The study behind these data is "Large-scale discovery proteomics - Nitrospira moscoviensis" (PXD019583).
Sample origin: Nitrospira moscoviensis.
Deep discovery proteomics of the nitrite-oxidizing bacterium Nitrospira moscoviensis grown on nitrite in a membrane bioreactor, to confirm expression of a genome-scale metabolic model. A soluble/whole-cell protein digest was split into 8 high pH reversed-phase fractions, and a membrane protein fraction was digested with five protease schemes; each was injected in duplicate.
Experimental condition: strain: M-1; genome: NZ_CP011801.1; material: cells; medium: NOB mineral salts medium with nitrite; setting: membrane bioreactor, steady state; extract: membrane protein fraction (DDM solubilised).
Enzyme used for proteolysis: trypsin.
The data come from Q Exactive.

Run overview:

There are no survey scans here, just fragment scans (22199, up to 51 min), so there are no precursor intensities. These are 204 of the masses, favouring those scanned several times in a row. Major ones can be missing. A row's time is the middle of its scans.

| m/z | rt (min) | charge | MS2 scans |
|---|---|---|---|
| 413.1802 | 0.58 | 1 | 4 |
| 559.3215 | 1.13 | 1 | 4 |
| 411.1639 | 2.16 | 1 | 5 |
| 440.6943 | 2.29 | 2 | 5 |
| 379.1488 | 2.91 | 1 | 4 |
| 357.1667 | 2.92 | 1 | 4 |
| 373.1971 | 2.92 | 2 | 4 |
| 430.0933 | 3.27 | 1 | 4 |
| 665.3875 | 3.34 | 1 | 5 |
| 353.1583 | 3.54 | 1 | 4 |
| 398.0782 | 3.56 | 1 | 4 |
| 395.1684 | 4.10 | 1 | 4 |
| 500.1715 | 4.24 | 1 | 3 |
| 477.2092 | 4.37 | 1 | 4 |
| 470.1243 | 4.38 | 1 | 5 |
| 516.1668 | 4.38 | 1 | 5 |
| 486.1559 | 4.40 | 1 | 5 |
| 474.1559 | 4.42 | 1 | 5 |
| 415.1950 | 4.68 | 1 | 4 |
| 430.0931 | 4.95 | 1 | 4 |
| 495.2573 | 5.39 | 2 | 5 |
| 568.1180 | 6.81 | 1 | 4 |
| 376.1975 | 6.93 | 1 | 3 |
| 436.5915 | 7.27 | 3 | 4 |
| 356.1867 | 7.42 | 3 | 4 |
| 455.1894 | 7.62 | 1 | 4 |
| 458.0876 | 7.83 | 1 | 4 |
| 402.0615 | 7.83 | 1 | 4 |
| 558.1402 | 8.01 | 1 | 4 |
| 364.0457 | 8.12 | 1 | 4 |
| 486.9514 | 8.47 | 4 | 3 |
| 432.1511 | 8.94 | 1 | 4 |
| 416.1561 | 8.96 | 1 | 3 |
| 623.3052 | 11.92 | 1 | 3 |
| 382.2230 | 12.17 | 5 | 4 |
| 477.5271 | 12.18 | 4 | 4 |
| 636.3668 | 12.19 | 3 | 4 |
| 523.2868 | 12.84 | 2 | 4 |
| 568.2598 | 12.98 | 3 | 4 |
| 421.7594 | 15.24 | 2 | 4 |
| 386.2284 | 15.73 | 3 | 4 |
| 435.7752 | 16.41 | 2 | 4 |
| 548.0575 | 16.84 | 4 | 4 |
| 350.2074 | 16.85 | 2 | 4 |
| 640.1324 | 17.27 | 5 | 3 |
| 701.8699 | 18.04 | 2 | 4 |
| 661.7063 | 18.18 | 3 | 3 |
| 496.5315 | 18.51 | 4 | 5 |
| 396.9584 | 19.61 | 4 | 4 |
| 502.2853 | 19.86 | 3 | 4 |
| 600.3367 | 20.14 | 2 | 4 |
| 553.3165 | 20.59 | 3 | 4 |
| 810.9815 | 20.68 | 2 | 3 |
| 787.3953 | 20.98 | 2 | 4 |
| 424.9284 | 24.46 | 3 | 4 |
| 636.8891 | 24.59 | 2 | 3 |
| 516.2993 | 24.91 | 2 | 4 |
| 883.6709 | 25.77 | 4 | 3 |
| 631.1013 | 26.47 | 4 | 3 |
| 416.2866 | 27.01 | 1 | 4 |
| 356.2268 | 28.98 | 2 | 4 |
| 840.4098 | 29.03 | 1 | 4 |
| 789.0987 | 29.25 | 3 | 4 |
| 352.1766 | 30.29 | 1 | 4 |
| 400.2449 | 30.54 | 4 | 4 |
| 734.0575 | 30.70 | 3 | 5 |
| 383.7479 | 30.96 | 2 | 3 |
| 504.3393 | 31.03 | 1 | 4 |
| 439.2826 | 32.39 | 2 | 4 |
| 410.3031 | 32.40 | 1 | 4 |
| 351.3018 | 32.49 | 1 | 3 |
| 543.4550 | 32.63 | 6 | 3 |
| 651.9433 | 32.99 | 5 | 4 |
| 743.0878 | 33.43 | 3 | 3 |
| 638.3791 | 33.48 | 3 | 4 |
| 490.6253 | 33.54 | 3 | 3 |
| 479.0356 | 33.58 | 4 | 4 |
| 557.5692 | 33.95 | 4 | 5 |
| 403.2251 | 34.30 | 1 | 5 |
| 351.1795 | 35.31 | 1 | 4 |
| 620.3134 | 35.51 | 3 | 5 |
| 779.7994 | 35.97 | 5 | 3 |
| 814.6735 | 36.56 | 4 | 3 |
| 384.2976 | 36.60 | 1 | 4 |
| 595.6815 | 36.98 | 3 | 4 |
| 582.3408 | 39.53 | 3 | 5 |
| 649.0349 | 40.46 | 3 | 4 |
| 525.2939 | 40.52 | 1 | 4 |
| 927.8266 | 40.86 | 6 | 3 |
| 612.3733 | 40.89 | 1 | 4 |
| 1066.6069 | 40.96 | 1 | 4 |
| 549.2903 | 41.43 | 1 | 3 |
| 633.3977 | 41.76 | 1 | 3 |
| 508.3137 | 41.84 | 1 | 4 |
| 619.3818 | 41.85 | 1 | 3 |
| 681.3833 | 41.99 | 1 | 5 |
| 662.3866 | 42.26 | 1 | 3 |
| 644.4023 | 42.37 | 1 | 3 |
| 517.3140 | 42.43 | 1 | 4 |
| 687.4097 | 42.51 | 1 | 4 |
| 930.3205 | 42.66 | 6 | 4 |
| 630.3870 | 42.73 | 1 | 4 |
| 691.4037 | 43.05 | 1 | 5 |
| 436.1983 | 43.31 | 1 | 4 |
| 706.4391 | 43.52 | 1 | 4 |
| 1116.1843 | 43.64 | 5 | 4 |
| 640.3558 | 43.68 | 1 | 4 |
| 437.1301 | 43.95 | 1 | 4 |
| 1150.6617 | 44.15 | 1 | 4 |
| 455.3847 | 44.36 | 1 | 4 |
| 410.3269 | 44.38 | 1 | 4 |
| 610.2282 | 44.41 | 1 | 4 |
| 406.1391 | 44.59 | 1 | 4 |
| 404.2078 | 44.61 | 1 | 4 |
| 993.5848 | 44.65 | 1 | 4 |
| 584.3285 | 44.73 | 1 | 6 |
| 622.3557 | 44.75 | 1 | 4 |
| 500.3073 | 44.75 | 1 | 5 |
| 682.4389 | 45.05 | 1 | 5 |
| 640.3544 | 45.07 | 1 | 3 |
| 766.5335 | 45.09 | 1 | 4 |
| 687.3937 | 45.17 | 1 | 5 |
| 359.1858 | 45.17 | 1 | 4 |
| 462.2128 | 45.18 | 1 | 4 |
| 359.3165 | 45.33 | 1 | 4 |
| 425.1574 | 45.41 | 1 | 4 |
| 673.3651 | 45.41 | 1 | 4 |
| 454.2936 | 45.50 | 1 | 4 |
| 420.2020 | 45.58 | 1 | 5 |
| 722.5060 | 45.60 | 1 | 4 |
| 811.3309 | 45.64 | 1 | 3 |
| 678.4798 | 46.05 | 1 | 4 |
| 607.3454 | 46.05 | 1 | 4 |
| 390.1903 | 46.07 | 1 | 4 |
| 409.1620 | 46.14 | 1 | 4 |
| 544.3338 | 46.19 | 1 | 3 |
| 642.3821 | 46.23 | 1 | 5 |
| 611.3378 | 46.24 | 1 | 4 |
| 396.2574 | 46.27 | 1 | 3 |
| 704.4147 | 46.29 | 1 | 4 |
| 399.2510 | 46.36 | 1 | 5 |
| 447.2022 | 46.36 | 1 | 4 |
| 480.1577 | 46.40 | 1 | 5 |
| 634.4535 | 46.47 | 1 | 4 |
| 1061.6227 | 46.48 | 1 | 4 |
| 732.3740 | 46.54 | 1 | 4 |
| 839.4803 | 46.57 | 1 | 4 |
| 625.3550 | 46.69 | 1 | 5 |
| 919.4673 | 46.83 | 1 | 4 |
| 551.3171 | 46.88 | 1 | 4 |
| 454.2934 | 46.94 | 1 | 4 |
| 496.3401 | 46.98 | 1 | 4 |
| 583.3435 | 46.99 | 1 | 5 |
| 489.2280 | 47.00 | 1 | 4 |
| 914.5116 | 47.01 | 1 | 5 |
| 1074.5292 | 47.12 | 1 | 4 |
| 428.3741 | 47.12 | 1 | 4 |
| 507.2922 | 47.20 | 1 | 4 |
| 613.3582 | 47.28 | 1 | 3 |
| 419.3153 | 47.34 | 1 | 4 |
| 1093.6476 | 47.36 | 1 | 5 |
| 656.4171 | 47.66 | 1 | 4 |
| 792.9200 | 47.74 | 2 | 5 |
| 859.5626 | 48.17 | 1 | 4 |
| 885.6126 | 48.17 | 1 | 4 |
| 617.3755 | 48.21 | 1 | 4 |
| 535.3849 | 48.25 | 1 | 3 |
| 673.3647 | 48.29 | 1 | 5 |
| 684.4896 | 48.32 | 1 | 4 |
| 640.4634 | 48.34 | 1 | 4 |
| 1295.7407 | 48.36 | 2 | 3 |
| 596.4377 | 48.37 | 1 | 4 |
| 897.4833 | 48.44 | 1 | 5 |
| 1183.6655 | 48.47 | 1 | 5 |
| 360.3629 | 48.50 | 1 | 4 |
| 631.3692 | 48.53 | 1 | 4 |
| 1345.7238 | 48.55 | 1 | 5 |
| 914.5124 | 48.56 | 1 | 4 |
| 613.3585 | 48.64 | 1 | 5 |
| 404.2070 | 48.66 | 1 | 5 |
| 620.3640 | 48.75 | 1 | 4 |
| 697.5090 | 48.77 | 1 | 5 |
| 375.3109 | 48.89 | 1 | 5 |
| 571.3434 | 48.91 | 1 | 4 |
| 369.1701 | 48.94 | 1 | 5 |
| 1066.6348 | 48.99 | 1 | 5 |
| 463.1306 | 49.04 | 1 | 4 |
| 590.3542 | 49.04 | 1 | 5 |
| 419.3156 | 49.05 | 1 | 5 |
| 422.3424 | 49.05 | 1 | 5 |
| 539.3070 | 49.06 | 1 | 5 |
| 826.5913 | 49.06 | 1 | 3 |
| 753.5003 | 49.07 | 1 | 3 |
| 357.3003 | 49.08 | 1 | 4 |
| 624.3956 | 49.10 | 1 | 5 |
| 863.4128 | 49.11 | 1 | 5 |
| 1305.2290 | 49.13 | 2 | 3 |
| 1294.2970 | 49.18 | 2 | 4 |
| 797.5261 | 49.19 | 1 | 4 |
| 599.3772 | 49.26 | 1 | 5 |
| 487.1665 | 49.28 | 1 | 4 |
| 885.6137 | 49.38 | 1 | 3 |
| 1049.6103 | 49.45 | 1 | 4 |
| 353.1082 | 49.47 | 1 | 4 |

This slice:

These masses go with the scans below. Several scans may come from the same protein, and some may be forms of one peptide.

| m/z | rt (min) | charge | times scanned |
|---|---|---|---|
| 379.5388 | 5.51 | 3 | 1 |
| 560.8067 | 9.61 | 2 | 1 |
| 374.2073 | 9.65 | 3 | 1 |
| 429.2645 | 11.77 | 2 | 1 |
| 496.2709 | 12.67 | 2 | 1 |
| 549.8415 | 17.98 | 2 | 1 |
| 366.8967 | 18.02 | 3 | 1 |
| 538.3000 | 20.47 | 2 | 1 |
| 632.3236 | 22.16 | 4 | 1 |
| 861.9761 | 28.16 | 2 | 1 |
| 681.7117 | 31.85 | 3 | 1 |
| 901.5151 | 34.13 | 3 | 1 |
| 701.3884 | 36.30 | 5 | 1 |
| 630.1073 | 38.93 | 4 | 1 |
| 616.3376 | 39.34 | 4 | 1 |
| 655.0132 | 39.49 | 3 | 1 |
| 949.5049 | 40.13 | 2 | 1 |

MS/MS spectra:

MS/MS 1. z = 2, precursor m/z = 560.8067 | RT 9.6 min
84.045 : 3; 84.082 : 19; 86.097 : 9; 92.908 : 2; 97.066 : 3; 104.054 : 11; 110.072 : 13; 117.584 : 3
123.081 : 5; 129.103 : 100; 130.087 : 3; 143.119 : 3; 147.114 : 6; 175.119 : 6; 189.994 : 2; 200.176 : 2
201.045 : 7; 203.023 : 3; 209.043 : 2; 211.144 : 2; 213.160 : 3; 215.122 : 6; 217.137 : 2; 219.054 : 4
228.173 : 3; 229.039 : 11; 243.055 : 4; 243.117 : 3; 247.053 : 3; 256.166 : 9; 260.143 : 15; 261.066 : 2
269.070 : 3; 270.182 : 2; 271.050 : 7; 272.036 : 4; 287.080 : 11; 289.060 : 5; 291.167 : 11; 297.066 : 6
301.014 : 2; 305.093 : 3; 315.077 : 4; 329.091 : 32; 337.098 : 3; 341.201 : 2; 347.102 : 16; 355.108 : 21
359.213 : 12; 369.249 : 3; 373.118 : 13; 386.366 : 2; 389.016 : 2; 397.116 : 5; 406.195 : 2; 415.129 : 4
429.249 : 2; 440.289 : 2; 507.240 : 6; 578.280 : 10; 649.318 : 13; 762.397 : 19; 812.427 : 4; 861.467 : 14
Fragment matches: 147.114 y(1), 291.167 y(3), 406.195 y(4), 507.240 y(5), 578.280 y(6), 649.318 y(7), 762.397 y(8), 861.467 y(9), 260.143 b(2), 359.213 b(3), 129.103 y(1)-H2O, 130.087 y(1)-NH3, 243.117 b(2)-NH3, 341.201 b(3)-H2O, 812.427 b(8)-H2O, 256.166 int. LAA, 84.082 immonium K-NH3, 86.097 immonium L/I, 104.054 immonium M
Possible sequences:
- MKVLAATDGSK | 0.99
Protein: Putative Universal stress protein UspA (NITMOv2_3819, A0A0K2GH77)

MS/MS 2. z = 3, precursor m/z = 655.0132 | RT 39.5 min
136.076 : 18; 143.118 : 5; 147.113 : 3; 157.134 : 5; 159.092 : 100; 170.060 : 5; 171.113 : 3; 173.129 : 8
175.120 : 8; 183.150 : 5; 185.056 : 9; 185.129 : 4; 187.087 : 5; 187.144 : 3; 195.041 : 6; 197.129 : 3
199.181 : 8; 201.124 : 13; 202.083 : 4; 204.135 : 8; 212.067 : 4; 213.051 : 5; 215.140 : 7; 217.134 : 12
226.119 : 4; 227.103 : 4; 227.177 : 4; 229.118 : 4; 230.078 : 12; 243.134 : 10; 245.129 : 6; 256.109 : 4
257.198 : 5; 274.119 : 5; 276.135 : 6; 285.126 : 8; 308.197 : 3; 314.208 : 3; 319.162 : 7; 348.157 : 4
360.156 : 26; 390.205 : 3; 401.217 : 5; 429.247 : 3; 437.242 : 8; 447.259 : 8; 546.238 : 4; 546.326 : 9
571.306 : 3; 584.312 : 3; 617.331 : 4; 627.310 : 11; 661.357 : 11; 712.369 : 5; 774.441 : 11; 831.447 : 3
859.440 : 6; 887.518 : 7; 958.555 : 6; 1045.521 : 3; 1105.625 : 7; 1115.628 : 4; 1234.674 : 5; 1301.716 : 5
Fragment matches: 147.113 y(1), 204.135 y(2), 319.162 y(3), 447.259 y(4), 546.326 y(5), 661.357 y(6), 774.441 y(7), 887.518 y(8), 958.555 y(9), 1105.625 y(10), 1234.674 y(11), 230.078 b(2), 429.247 y(4)-H2O, 212.067 b(2)-H2O, 213.051 b(2)-NH3, 202.083 a(2), 157.134 int. AL-CO, 173.129 int. SL-CO, 185.129 int. AL, 199.181 int. LL-CO, 201.124 int. SL, 215.140 int. LE-CO, 227.177 int. LL, 229.118 int. LD, 243.134 int. LE, 256.109 int. WS-H2O, 274.119 int. WS, 314.208 int. SLL, 348.157 int. EFA, 390.205 int. LEF, 159.092 immonium W
Possible sequences:
- DNWSLLEFALLDVKDGK | 0.99
Protein: TPM domain-containing protein (NITMOv2_3680, A0A0K2GHH3)

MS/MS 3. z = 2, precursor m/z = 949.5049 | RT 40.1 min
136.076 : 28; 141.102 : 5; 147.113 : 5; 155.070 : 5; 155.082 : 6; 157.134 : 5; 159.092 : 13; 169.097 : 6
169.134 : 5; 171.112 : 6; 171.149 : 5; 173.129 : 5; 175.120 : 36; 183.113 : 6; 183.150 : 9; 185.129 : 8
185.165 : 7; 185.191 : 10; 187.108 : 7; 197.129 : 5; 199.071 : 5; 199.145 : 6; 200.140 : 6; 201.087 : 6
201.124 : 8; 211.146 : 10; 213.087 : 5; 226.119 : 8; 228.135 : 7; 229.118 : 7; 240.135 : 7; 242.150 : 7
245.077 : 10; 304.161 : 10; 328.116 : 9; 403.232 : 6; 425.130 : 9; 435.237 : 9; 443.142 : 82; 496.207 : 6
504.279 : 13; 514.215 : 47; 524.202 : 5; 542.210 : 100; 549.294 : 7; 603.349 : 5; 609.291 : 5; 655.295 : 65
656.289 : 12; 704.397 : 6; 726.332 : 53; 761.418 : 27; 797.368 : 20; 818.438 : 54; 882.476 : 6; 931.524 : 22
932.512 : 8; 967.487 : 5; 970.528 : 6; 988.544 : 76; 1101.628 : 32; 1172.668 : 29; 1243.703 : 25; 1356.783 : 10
Fragment matches: 175.120 y(1), 304.161 y(2), 403.232 y(3), 504.279 y(4), 603.349 y(5), 704.397 y(6), 761.418 y(7), 818.438 y(8), 931.524 y(9), 988.544 y(10), 1101.628 y(11), 1172.668 y(12), 1243.703 y(13), 1356.783 y(14), 199.071 b(2), 328.116 b(3), 443.142 b(4), 542.210 b(5), 655.295 b(6), 726.332 b(7), 797.368 b(8), 970.528 y(10)-H2O, 425.130 b(4)-H2O, 524.202 b(5)-H2O, 514.215 a(5), 157.134 int. LA-CO, 171.112 int. LG, 173.129 int. TV-CO, 183.113 int. TV-H2O, 185.129 int. LA, 201.124 int. TV, 228.135 int. GLG, 229.118 int. VE, 242.150 int. ALG, 245.077 int. ED
Possible sequences:
- (-17.03)-QSEDVLAALGLGGTVTVER | 0.90
Protein: Putative Universal stress protein UspA (NITMOv2_3819, A0A0K2GH77)

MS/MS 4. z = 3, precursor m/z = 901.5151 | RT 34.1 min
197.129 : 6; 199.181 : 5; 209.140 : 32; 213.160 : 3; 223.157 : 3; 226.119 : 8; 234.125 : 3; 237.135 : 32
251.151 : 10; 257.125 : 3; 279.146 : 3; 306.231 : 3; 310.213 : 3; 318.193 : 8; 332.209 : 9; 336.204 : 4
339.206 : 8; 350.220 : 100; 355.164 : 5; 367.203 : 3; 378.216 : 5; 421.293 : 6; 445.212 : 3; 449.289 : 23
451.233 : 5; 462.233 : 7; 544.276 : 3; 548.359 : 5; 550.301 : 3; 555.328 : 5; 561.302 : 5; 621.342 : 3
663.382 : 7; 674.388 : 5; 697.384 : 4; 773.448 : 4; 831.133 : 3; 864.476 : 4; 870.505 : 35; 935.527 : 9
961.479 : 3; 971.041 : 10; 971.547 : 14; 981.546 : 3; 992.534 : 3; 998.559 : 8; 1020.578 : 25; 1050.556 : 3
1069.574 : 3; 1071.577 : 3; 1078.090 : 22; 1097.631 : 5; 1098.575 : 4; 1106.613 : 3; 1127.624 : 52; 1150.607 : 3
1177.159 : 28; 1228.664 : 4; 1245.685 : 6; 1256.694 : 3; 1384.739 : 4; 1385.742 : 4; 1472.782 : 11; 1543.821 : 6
Fragment matches: 462.233 y(4), 561.302 y(5), 674.388 y(6), 773.448 y(7), 870.505 y(8), 998.559 y(9), 1097.631 y(10), 1228.664 y(11), 1472.782 y(13), 1543.821 y(14), 935.527 y(17)++, 971.041 y(18)++, 1020.578 y(19)++, 1078.090 y(20)++, 1127.624 y(21)++, 1177.159 y(22)++, 1245.685 y(23)++, 213.160 b(2), 350.220 b(3), 449.289 b(4), 548.359 b(5), 663.382 b(6), 445.212 y(4)-NH3, 544.276 y(5)-NH3, 981.546 y(9)-NH3, 1069.574 y(20)-NH3++, 332.209 b(3)-H2O, 421.293 a(4), 197.129 int. PV, 209.140 int. HV-CO, 223.157 int. LH-CO, 226.119 int. QP, 237.135 int. HV, 251.151 int. LH, 310.213 int. PVI, 336.204 int. HVV, 451.233 int. HVVD, 971.547 y(18)++ M+1
Possible sequences:
- VLHVVDVAGLRAPFMVQPVIVGTER | 0.99
Protein: Putative Universal stress protein UspA (NITMOv2_3819, A0A0K2GH77)

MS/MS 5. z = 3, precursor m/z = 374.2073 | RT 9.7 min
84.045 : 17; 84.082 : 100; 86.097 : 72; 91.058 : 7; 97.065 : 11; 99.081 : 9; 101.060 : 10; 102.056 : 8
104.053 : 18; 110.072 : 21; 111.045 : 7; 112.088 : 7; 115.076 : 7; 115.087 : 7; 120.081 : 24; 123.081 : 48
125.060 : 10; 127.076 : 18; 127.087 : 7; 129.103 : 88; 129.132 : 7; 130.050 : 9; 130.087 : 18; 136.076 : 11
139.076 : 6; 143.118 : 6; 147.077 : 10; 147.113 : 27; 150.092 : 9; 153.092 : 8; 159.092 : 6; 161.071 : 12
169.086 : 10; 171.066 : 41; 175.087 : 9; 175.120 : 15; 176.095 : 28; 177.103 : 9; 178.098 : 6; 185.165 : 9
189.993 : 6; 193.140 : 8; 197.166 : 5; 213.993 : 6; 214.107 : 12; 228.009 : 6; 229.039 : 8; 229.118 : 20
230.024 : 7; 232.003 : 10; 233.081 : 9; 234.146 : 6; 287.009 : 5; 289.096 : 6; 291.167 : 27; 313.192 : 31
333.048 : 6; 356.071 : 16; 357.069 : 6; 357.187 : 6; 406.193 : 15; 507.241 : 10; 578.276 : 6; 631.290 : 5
Same neutral mass as scan 1, at another charge and at about the same time. Shared peaks include scan 1's y(1), y(3), y(4), y(5) and y(6).
Fragment matches: 147.113 y(1), 234.146 y(2), 291.167 y(3), 406.193 y(4), 507.241 y(5), 578.276 y(6), 129.103 y(1)-H2O, 130.087 y(1)-NH3, 84.082 immonium K-NH3, 86.097 immonium L/I, 104.053 immonium M
Possible sequences:
- MKVLAATDGSK | 0.99
Protein: Putative Universal stress protein UspA (NITMOv2_3819, A0A0K2GH77)

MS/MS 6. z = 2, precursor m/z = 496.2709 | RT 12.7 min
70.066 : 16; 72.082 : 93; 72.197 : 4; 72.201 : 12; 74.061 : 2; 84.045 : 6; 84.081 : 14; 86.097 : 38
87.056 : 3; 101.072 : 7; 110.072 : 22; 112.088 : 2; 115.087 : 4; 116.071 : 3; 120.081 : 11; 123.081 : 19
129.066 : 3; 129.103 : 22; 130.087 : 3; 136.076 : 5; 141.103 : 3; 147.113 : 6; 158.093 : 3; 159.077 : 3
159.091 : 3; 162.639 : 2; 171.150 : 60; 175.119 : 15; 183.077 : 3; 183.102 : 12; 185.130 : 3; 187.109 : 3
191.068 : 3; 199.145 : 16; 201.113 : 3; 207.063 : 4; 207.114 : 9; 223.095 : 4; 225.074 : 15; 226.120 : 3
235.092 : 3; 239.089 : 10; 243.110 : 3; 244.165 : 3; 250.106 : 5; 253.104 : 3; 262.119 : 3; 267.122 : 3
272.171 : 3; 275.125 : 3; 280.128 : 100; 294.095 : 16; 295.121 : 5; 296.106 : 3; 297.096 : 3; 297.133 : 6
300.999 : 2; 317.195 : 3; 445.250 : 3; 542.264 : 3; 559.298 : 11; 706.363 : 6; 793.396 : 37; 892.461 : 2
Fragment matches: 175.119 y(1), 317.195 y(3), 445.250 y(4), 559.298 y(5), 706.363 y(6), 793.396 y(7), 892.461 y(8), 199.145 b(2), 158.093 y(1)-NH3, 542.264 y(5)-NH3, 171.150 a(2), 72.082 immonium V, 84.045 immonium Q-NH3, 87.056 immonium N, 101.072 immonium Q, 112.088 immonium R-NH3, 120.081 immonium F
Possible sequences:
- VVSFNQAAR | 0.99
Protein: TPM domain-containing protein (NITMOv2_3680, A0A0K2GHH3)

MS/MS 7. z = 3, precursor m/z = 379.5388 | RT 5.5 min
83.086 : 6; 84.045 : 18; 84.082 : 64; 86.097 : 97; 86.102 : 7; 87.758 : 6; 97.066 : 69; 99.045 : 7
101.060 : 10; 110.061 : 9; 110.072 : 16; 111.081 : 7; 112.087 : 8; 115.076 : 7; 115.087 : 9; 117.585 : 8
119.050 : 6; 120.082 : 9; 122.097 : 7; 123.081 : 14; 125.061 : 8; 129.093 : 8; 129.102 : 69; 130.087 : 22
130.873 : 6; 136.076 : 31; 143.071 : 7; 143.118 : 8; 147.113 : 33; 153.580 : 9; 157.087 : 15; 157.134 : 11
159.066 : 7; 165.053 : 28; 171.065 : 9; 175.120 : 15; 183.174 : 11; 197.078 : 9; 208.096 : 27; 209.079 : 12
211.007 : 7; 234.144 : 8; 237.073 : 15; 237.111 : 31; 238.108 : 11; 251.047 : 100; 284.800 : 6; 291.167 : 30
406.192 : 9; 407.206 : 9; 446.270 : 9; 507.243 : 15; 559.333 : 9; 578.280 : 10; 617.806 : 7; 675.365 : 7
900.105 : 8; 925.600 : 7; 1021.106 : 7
Compared with scan 5, the neutral mass is about 15.99 Da heavier. Shared peaks include that scan's y(1), y(2), y(3), y(4), y(5) and y(6).
Fragment matches: 147.113 y(1), 234.144 y(2), 291.167 y(3), 406.192 y(4), 507.243 y(5), 578.280 y(6), 559.333 b(5), 129.102 y(1)-H2O, 130.087 y(1)-NH3, 84.082 immonium K-NH3, 86.097 immonium L/I
Possible sequences:
- M(+15.99)KVLAATDGSK | 0.99
Protein: Putative Universal stress protein UspA (NITMOv2_3819, A0A0K2GH77)

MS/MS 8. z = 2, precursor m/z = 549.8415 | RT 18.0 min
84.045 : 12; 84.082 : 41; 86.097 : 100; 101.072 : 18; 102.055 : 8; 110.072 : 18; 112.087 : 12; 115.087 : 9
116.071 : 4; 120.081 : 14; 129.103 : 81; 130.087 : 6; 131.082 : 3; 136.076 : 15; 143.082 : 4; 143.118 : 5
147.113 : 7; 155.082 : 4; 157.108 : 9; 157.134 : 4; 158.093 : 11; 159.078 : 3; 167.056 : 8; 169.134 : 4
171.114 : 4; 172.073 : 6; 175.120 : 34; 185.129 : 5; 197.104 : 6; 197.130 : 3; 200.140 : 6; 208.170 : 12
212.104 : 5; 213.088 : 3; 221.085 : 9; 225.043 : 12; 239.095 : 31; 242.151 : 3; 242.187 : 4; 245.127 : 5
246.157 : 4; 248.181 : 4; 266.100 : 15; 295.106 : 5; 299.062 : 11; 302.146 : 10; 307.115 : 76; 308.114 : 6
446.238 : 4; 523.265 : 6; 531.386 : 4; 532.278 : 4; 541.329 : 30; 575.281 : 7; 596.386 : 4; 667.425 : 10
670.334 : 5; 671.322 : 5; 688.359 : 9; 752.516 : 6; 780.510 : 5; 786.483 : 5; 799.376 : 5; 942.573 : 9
Fragment matches: 175.120 y(1), 786.483 y(8), 942.573 y(10), 596.386 b(6), 667.425 b(7), 780.510 b(8), 157.108 y(1)-H2O, 158.093 y(1)-NH3, 245.127 y(2)-NH3, 302.146 y(3)-NH3, 197.104 b(2)-NH3, 752.516 a(8), 541.329 p-NH3++, 242.151 int. AIG, 86.097 immonium L/I, 112.087 immonium R-NH3
Possible sequences:
- RGVGLLAIGSR | 0.99
Protein: Putative Universal stress protein UspA (NITMOv2_3819, A0A0K2GH77)
Probable co-eluting peptide: LGQEFGGYAR (2+, m/z 549.27): 171.114 b(2), 246.157 y(2), 523.265 y(5), 575.281 b(5), 670.334 y(6), 799.376 y(7)

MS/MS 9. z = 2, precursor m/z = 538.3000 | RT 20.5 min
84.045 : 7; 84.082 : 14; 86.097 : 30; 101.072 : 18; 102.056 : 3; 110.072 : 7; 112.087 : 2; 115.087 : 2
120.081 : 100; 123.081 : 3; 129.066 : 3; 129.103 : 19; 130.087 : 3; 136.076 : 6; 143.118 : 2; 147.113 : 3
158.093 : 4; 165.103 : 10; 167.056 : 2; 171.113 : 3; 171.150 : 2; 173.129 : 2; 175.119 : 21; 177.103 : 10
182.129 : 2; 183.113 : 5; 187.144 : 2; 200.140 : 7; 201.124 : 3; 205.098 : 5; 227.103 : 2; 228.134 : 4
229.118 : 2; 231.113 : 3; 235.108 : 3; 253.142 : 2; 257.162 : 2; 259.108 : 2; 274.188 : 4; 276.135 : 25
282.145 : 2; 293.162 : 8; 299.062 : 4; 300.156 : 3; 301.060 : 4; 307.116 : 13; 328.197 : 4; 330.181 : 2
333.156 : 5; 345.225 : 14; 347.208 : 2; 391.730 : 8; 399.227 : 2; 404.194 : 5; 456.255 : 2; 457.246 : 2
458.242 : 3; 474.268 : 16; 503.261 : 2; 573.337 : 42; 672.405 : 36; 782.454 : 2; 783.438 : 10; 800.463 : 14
Fragment matches: 175.119 y(1), 274.188 y(2), 345.225 y(3), 474.268 y(4), 573.337 y(5), 672.405 y(6), 800.463 y(7), 129.066 b(2), 276.135 b(3), 404.194 b(4), 503.261 b(5), 158.093 y(1)-NH3, 257.162 y(2)-NH3, 328.197 y(3)-NH3, 456.255 y(4)-H2O, 457.246 y(4)-NH3, 782.454 y(7)-H2O, 783.438 y(7)-NH3, 391.730 y(7)-H2O++, 101.072 a(2), 143.118 int. AV-CO, 171.113 int. AV, 177.103 int. GF-CO, 200.140 int. QV-CO, 201.124 int. VE-CO, 205.098 int. GF, 228.134 int. QV, 229.118 int. VE, 282.145 int. VEA-H2O, 300.156 int. VEA, 333.156 int. GFQ, 399.227 int. VVEA, 84.045 immonium E-H2O, 102.056 immonium E, 112.087 immonium R-NH3, 120.081 immonium F
Possible sequences:
- AGFQVVEAVR | 0.99
Protein: Putative Universal stress protein UspA (NITMOv2_3819, A0A0K2GH77)

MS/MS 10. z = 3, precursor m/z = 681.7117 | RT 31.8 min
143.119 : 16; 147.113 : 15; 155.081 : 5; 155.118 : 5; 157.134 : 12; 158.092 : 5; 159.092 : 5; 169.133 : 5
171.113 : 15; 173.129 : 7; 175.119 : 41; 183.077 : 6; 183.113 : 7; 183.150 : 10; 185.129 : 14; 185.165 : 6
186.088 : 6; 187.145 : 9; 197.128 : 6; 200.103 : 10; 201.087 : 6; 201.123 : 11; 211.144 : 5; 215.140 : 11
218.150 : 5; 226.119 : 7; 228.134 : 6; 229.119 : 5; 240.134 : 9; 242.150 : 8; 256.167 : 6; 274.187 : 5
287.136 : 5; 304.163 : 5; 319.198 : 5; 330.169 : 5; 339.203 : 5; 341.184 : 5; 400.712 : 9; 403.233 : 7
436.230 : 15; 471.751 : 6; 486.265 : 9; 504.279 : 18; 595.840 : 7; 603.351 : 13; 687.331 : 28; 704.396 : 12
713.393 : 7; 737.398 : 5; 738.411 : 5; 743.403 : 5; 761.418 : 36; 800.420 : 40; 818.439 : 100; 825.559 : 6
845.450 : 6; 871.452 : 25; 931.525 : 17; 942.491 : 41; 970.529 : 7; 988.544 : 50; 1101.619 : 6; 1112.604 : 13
Against scan 3, the neutral mass is about 145.12 Da heavier. The peaks in common include scan 3's y(3), y(4), y(5), y(6), y(7), y(8), y(9) and y(10). Moved by the same mass: that scan's b(5) to 687.331 (b(6) here), b(6) to 800.420 (b(7) here), b(7) to 871.452 (b(8) here), b(8) to 942.491 (b(9) here).
Fragment matches: 175.119 y(1), 304.163 y(2), 403.233 y(3), 504.279 y(4), 603.351 y(5), 704.396 y(6), 761.418 y(7), 818.439 y(8), 931.525 y(9), 988.544 y(10), 687.331 b(6), 800.420 b(7), 400.712 b(7)++, 871.452 b(8), 436.230 b(8)++, 942.491 b(9), 471.751 b(9)++, 1112.604 b(11), 158.092 y(1)-NH3, 287.136 y(2)-NH3, 486.265 y(4)-H2O, 743.403 y(7)-H2O, 970.529 y(10)-H2O, 240.134 b(2)-NH3, 143.119 int. LG-CO, 157.134 int. LA-CO, 171.113 int. LG, 173.129 int. TV-CO, 183.113 int. TV-H2O, 185.129 int. LA, 201.123 int. TV, 228.134 int. GLG, 229.119 int. VE, 242.150 int. ALG, 256.167 int. LAA, 330.169 int. TVE
Possible sequences:
- KQSEDVLAALGLGGTVTVER | 0.99
Protein: Putative Universal stress protein UspA (NITMOv2_3819, A0A0K2GH77)

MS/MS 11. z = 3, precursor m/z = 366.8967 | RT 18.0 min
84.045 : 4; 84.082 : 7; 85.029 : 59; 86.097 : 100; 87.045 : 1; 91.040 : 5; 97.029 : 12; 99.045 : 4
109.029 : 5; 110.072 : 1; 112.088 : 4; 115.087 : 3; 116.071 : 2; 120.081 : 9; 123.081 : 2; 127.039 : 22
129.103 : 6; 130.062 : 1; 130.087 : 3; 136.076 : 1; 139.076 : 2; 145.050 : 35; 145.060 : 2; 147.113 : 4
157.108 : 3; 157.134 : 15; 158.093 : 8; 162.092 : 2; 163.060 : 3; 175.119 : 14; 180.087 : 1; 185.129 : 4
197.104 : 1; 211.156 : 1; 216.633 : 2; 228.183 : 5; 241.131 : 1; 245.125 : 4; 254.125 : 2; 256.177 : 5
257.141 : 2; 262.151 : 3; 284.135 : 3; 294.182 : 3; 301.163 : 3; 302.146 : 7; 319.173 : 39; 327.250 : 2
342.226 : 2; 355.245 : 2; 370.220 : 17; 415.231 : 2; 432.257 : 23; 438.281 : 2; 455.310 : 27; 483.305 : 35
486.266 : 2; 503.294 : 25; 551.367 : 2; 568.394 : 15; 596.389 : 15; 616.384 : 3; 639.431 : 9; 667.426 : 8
The same neutral mass as scan 8, at another charge and at about the same time. The peaks in common include scan 8's b(6), b(7) and y(1).
Fragment matches: 175.119 y(1), 262.151 y(2), 319.173 y(3), 432.257 y(4), 216.633 y(4)++, 503.294 y(5), 616.384 y(6), 370.220 b(4), 483.305 b(5), 596.389 b(6), 667.426 b(7), 157.108 y(1)-H2O, 158.093 y(1)-NH3, 245.125 y(2)-NH3, 301.163 y(3)-H2O, 302.146 y(3)-NH3, 415.231 y(4)-NH3, 486.266 y(5)-NH3, 197.104 b(2)-NH3, 342.226 a(4), 455.310 a(5), 568.394 a(6), 639.431 a(7), 145.060 int. GS, 157.134 int. LA-CO, 185.129 int. LA, 86.097 immonium L/I, 112.088 immonium R-NH3
Possible sequences:
- RGVGLLAIGSR | 0.99
Protein: Putative Universal stress protein UspA (NITMOv2_3819, A0A0K2GH77)

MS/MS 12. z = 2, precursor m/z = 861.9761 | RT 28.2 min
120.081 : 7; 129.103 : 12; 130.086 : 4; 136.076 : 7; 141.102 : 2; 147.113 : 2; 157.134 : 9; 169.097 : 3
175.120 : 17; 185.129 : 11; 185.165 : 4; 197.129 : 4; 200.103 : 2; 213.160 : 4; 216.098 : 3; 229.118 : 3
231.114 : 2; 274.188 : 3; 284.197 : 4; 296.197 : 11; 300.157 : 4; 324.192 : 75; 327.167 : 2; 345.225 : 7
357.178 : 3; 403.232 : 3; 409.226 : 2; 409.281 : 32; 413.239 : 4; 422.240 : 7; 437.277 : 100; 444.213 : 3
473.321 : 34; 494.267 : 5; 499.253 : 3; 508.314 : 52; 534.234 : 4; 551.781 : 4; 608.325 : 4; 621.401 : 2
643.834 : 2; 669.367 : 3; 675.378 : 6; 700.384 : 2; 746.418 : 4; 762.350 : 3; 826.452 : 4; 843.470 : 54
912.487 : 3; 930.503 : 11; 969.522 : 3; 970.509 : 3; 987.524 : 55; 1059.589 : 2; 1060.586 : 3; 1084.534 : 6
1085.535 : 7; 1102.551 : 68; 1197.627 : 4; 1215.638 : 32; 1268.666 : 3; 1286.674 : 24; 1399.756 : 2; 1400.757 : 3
Fragment matches: 175.120 y(1), 274.188 y(2), 345.225 y(3), 473.321 y(4), 675.378 y(6), 746.418 y(7), 843.470 y(8), 422.240 y(8)++, 930.503 y(9), 987.524 y(10), 494.267 y(10)++, 1102.551 y(11), 551.781 y(11)++, 1215.638 y(12), 608.325 y(12)++, 1286.674 y(13), 643.834 y(13)++, 1399.756 y(14), 700.384 y(14)++, 324.192 b(3), 437.277 b(4), 508.314 b(5), 621.401 b(6), 826.452 y(8)-NH3, 912.487 y(9)-H2O, 969.522 y(10)-H2O, 1084.534 y(11)-H2O, 1085.535 y(11)-NH3, 1197.627 y(12)-H2O, 1268.666 y(13)-H2O, 197.129 a(2), 296.197 a(3), 409.281 a(4), 141.102 int. PA-CO, 157.134 int. LA-CO, 169.097 int. PA, 185.129 int. LA, 185.165 int. IV-CO, 213.160 int. IV, 229.118 int. ID, 284.197 int. VLA, 300.157 int. AID, 357.178 int. AIDG, 413.239 int. LAID, 499.253 int. PASDK, 1400.757 y(14) M+1
Possible sequences:
- (-17.03)-QIVLAIDGSPASDKAVR | 0.99
Protein: Putative Universal stress protein UspA (NITMOv2_3819, A0A0K2GH77)

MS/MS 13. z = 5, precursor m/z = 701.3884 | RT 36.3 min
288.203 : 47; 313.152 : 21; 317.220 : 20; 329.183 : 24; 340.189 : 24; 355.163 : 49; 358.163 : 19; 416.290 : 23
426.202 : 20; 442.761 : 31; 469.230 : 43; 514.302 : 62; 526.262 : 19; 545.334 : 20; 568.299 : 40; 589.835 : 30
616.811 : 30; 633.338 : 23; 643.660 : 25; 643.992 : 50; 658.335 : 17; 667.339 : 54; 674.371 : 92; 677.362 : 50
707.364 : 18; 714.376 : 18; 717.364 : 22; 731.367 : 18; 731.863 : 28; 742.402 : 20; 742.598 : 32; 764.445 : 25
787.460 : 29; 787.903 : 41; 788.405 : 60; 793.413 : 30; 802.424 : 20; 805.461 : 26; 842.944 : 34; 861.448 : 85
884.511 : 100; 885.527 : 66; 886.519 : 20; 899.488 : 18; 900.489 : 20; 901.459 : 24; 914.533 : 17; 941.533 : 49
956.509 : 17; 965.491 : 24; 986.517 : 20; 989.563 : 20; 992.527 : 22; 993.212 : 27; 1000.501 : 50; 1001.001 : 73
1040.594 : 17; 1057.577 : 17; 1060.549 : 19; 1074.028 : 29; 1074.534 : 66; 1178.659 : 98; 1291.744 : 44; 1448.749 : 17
Fragment matches: 288.203 y(2), 514.302 y(4), 677.362 y(5), 805.461 y(6), 1178.659 y(9), 589.835 y(9)++, 1291.744 y(10), 764.445 y(12)++, 329.183 b(3), 714.376 b(14)-H2O++, 313.152 int. NPT, 340.189 int. EPL
Possible sequences:
- TINPTPGGPDREPLMVTVVHVLPYLKYPELR via the M+1 peak | 0.90
Protein: Putative Universal stress protein UspA (NITMOv2_3819, A0A0K2GH77)

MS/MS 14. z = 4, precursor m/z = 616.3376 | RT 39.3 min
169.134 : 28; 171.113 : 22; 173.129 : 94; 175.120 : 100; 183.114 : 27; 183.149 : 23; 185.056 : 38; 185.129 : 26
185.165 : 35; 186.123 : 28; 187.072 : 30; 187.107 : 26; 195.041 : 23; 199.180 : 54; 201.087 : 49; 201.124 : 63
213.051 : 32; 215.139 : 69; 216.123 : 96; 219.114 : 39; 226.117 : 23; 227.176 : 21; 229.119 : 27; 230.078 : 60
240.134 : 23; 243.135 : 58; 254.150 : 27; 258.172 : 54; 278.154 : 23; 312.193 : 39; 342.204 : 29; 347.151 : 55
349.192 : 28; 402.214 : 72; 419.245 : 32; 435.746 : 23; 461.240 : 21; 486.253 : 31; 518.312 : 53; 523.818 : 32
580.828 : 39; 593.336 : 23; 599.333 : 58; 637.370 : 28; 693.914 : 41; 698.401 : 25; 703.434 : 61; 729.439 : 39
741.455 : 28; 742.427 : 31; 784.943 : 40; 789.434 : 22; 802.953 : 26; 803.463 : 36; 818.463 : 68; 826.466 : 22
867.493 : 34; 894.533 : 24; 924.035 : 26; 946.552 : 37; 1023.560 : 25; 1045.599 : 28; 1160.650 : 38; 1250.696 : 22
Relative to scan 2, the neutral mass is about 499.30 Da heavier. The peaks in common include that scan's b(2). Moved by the same mass: scan 2's y(2) to 703.434 (y(6) here), y(3) to 818.463 (y(7) here), y(4) to 946.552 (y(8) here), y(6) to 1160.650 (y(10) here).
Fragment matches: 175.120 y(1), 419.245 y(3), 518.312 y(4), 703.434 y(6), 818.463 y(7), 946.552 y(8), 1160.650 y(10), 580.828 y(10)++, 637.370 y(11)++, 693.914 y(12)++, 729.439 y(13)++, 802.953 y(14)++, 867.493 y(15)++, 924.035 y(16)++, 230.078 b(2), 402.214 y(3)-NH3, 213.051 b(2)-NH3, 342.204 int. LLD, 461.240 int. LEFA
Possible sequences:
- DNWSLLEFALLDVKDGKVLMR | 0.99
Protein: TPM domain-containing protein (NITMOv2_3680, A0A0K2GHH3)

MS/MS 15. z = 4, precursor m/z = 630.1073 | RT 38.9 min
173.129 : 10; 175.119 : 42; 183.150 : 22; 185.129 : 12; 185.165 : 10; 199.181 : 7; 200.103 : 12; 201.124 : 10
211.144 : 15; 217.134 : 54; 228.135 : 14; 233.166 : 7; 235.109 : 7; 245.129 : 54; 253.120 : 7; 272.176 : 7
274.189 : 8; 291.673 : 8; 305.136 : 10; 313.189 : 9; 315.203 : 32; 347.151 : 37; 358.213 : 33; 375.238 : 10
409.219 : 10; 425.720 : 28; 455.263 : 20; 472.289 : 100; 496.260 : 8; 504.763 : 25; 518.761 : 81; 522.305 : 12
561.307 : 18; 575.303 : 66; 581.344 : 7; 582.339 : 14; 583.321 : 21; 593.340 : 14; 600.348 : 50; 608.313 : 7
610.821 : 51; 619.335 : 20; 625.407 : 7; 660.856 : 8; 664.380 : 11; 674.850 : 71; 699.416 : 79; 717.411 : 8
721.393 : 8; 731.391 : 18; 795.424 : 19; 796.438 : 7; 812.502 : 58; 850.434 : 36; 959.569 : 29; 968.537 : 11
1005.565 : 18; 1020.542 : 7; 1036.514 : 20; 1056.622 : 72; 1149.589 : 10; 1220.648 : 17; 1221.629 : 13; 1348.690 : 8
Fragment matches: 175.119 y(1), 274.189 y(2), 375.238 y(3), 472.289 y(4), 600.348 y(5), 699.416 y(6), 812.502 y(7), 959.569 y(8), 1056.622 y(9), 608.313 b(5), 721.393 b(6), 850.434 b(7), 425.720 b(7)++, 1036.514 b(8), 518.761 b(8)++, 1149.589 b(9), 575.303 b(9)++, 610.821 b(10)++, 1348.690 b(11), 674.850 b(11)++, 731.391 b(12)++, 358.213 y(3)-NH3, 455.263 y(4)-NH3, 228.135 y(4)-NH3++, 582.339 y(5)-H2O, 583.321 y(5)-NH3, 291.673 y(5)-H2O++, 173.129 int. TV-CO, 183.150 int. LP-CO, 185.129 int. AI, 200.103 int. AQ, 201.124 int. TV, 211.144 int. LP, 217.134 int. PF-CO, 245.129 int. PF, 313.189 int. LAQ
Possible sequences:
- HGRWAIEWLAQLPFLVQPTVR | 0.99
Protein: Putative Universal stress protein UspA (NITMOv2_3819, A0A0K2GH77)

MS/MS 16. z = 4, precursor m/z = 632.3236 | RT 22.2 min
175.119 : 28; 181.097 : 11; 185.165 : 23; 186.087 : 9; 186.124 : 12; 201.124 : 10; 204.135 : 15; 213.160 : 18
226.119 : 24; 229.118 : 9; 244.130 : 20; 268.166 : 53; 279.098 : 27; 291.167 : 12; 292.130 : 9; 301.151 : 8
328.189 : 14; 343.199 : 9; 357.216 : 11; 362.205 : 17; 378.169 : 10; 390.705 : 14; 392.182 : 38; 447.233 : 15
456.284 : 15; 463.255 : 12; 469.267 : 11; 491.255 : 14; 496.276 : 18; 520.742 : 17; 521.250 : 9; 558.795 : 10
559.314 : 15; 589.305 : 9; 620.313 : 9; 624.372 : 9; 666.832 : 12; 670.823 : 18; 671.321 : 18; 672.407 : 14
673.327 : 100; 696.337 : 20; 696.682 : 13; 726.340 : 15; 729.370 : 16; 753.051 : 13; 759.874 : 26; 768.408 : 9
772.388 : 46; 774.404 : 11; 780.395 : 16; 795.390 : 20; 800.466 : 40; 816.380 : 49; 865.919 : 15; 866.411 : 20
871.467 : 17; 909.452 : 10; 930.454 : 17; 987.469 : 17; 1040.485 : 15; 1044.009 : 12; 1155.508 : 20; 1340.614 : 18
Fragment matches: 175.119 y(1), 558.795 y(10)++, 666.832 y(12)++, 759.874 y(13)++, 795.390 y(14)++, 186.124 b(3)++, 672.407 b(6), 800.466 b(7), 469.267 b(8)++, 729.370 y(7)-NH3, 496.276 b(9)-NH3++, 589.305 b(10)-NH3++
Possible sequences:
- RLTTSLQHAWTDQLEEGSAARR | 0.90
Protein: TPM domain-containing protein (NITMOv2_3680, A0A0K2GHH3)

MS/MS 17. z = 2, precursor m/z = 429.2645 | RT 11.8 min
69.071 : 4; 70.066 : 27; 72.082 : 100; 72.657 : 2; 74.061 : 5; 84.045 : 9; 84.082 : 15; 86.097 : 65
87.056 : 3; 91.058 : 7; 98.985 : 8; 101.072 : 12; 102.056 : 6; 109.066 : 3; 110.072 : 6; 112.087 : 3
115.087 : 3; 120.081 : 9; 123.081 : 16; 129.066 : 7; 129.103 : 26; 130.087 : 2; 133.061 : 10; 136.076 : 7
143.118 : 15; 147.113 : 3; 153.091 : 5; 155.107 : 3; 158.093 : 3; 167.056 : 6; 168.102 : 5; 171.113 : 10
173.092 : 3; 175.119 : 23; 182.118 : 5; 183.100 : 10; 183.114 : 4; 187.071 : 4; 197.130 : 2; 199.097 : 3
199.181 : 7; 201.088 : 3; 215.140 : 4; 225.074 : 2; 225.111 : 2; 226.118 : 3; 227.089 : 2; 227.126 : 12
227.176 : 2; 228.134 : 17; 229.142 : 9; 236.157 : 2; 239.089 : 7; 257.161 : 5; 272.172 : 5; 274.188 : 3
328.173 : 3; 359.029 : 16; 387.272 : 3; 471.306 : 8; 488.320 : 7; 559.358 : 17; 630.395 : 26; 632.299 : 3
Fragment matches: 175.119 y(1), 274.188 y(2), 387.272 y(3), 488.320 y(4), 559.358 y(5), 630.395 y(6), 129.066 b(2), 228.134 b(3), 158.093 y(1)-NH3, 257.161 y(2)-NH3, 101.072 a(2), 143.118 int. AV-CO, 171.113 int. AV, 173.092 int. AT, 197.130 int. TI-H2O, 215.140 int. TI, 72.082 immonium V, 74.061 immonium T, 86.097 immonium L/I, 112.087 immonium R-NH3
Possible sequences:
- GAVAATIVR | 0.99
Protein: Putative Universal stress protein UspA (NITMOv2_3819, A0A0K2GH77)

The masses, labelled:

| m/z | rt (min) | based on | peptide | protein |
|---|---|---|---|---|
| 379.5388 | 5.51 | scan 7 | M(+15.99)KVLAATDGSK | Putative Universal stress protein UspA (A0A0K2GH77) |
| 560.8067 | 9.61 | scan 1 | MKVLAATDGSK | Putative Universal stress protein UspA (A0A0K2GH77) |
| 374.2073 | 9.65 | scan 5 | MKVLAATDGSK | Putative Universal stress protein UspA (A0A0K2GH77) |
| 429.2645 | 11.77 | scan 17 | GAVAATIVR | Putative Universal stress protein UspA (A0A0K2GH77) |
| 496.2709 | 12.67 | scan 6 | VVSFNQAAR | TPM domain-containing protein (A0A0K2GHH3) |
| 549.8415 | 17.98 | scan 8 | RGVGLLAIGSR | Putative Universal stress protein UspA (A0A0K2GH77) |
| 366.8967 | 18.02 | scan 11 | RGVGLLAIGSR | Putative Universal stress protein UspA (A0A0K2GH77) |
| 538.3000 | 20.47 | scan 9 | AGFQVVEAVR | Putative Universal stress protein UspA (A0A0K2GH77) |
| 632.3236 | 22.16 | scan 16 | RLTTSLQHAWTDQLEEGSAARR | TPM domain-containing protein (A0A0K2GHH3) |
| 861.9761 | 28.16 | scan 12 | (-17.03)-QIVLAIDGSPASDKAVR | Putative Universal stress protein UspA (A0A0K2GH77) |
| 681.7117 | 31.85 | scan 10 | KQSEDVLAALGLGGTVTVER | Putative Universal stress protein UspA (A0A0K2GH77) |
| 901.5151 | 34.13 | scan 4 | VLHVVDVAGLRAPFMVQPVIVGTER | Putative Universal stress protein UspA (A0A0K2GH77) |
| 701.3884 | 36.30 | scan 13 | TINPTPGGPDREPLMVTVVHVLPYLKYPELR via the M+1 peak | Putative Universal stress protein UspA (A0A0K2GH77) |
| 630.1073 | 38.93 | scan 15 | HGRWAIEWLAQLPFLVQPTVR | Putative Universal stress protein UspA (A0A0K2GH77) |
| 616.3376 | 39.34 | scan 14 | DNWSLLEFALLDVKDGKVLMR | TPM domain-containing protein (A0A0K2GHH3) |
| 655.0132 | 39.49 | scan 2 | DNWSLLEFALLDVKDGK | TPM domain-containing protein (A0A0K2GHH3) |
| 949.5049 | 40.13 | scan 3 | (-17.03)-QSEDVLAALGLGGTVTVER | Putative Universal stress protein UspA (A0A0K2GH77) |

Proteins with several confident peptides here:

- Scans 1, 3, 4, 5, 7, 8, 9, 10, 11, 12, 13, 15 and 17: 10 peptides of Putative Universal stress protein UspA (NITMOv2_3819, A0A0K2GH77). These scans cover residues 1-57, 75-103, 107-117, 154-170, 175-205 and 222-231 of its 285 residues.
- Scans 2, 6, 14 and 16: 4 peptides of TPM domain-containing protein (NITMOv2_3680, A0A0K2GHH3). These scans cover residues 155-175 and 224-254 of its 256 residues.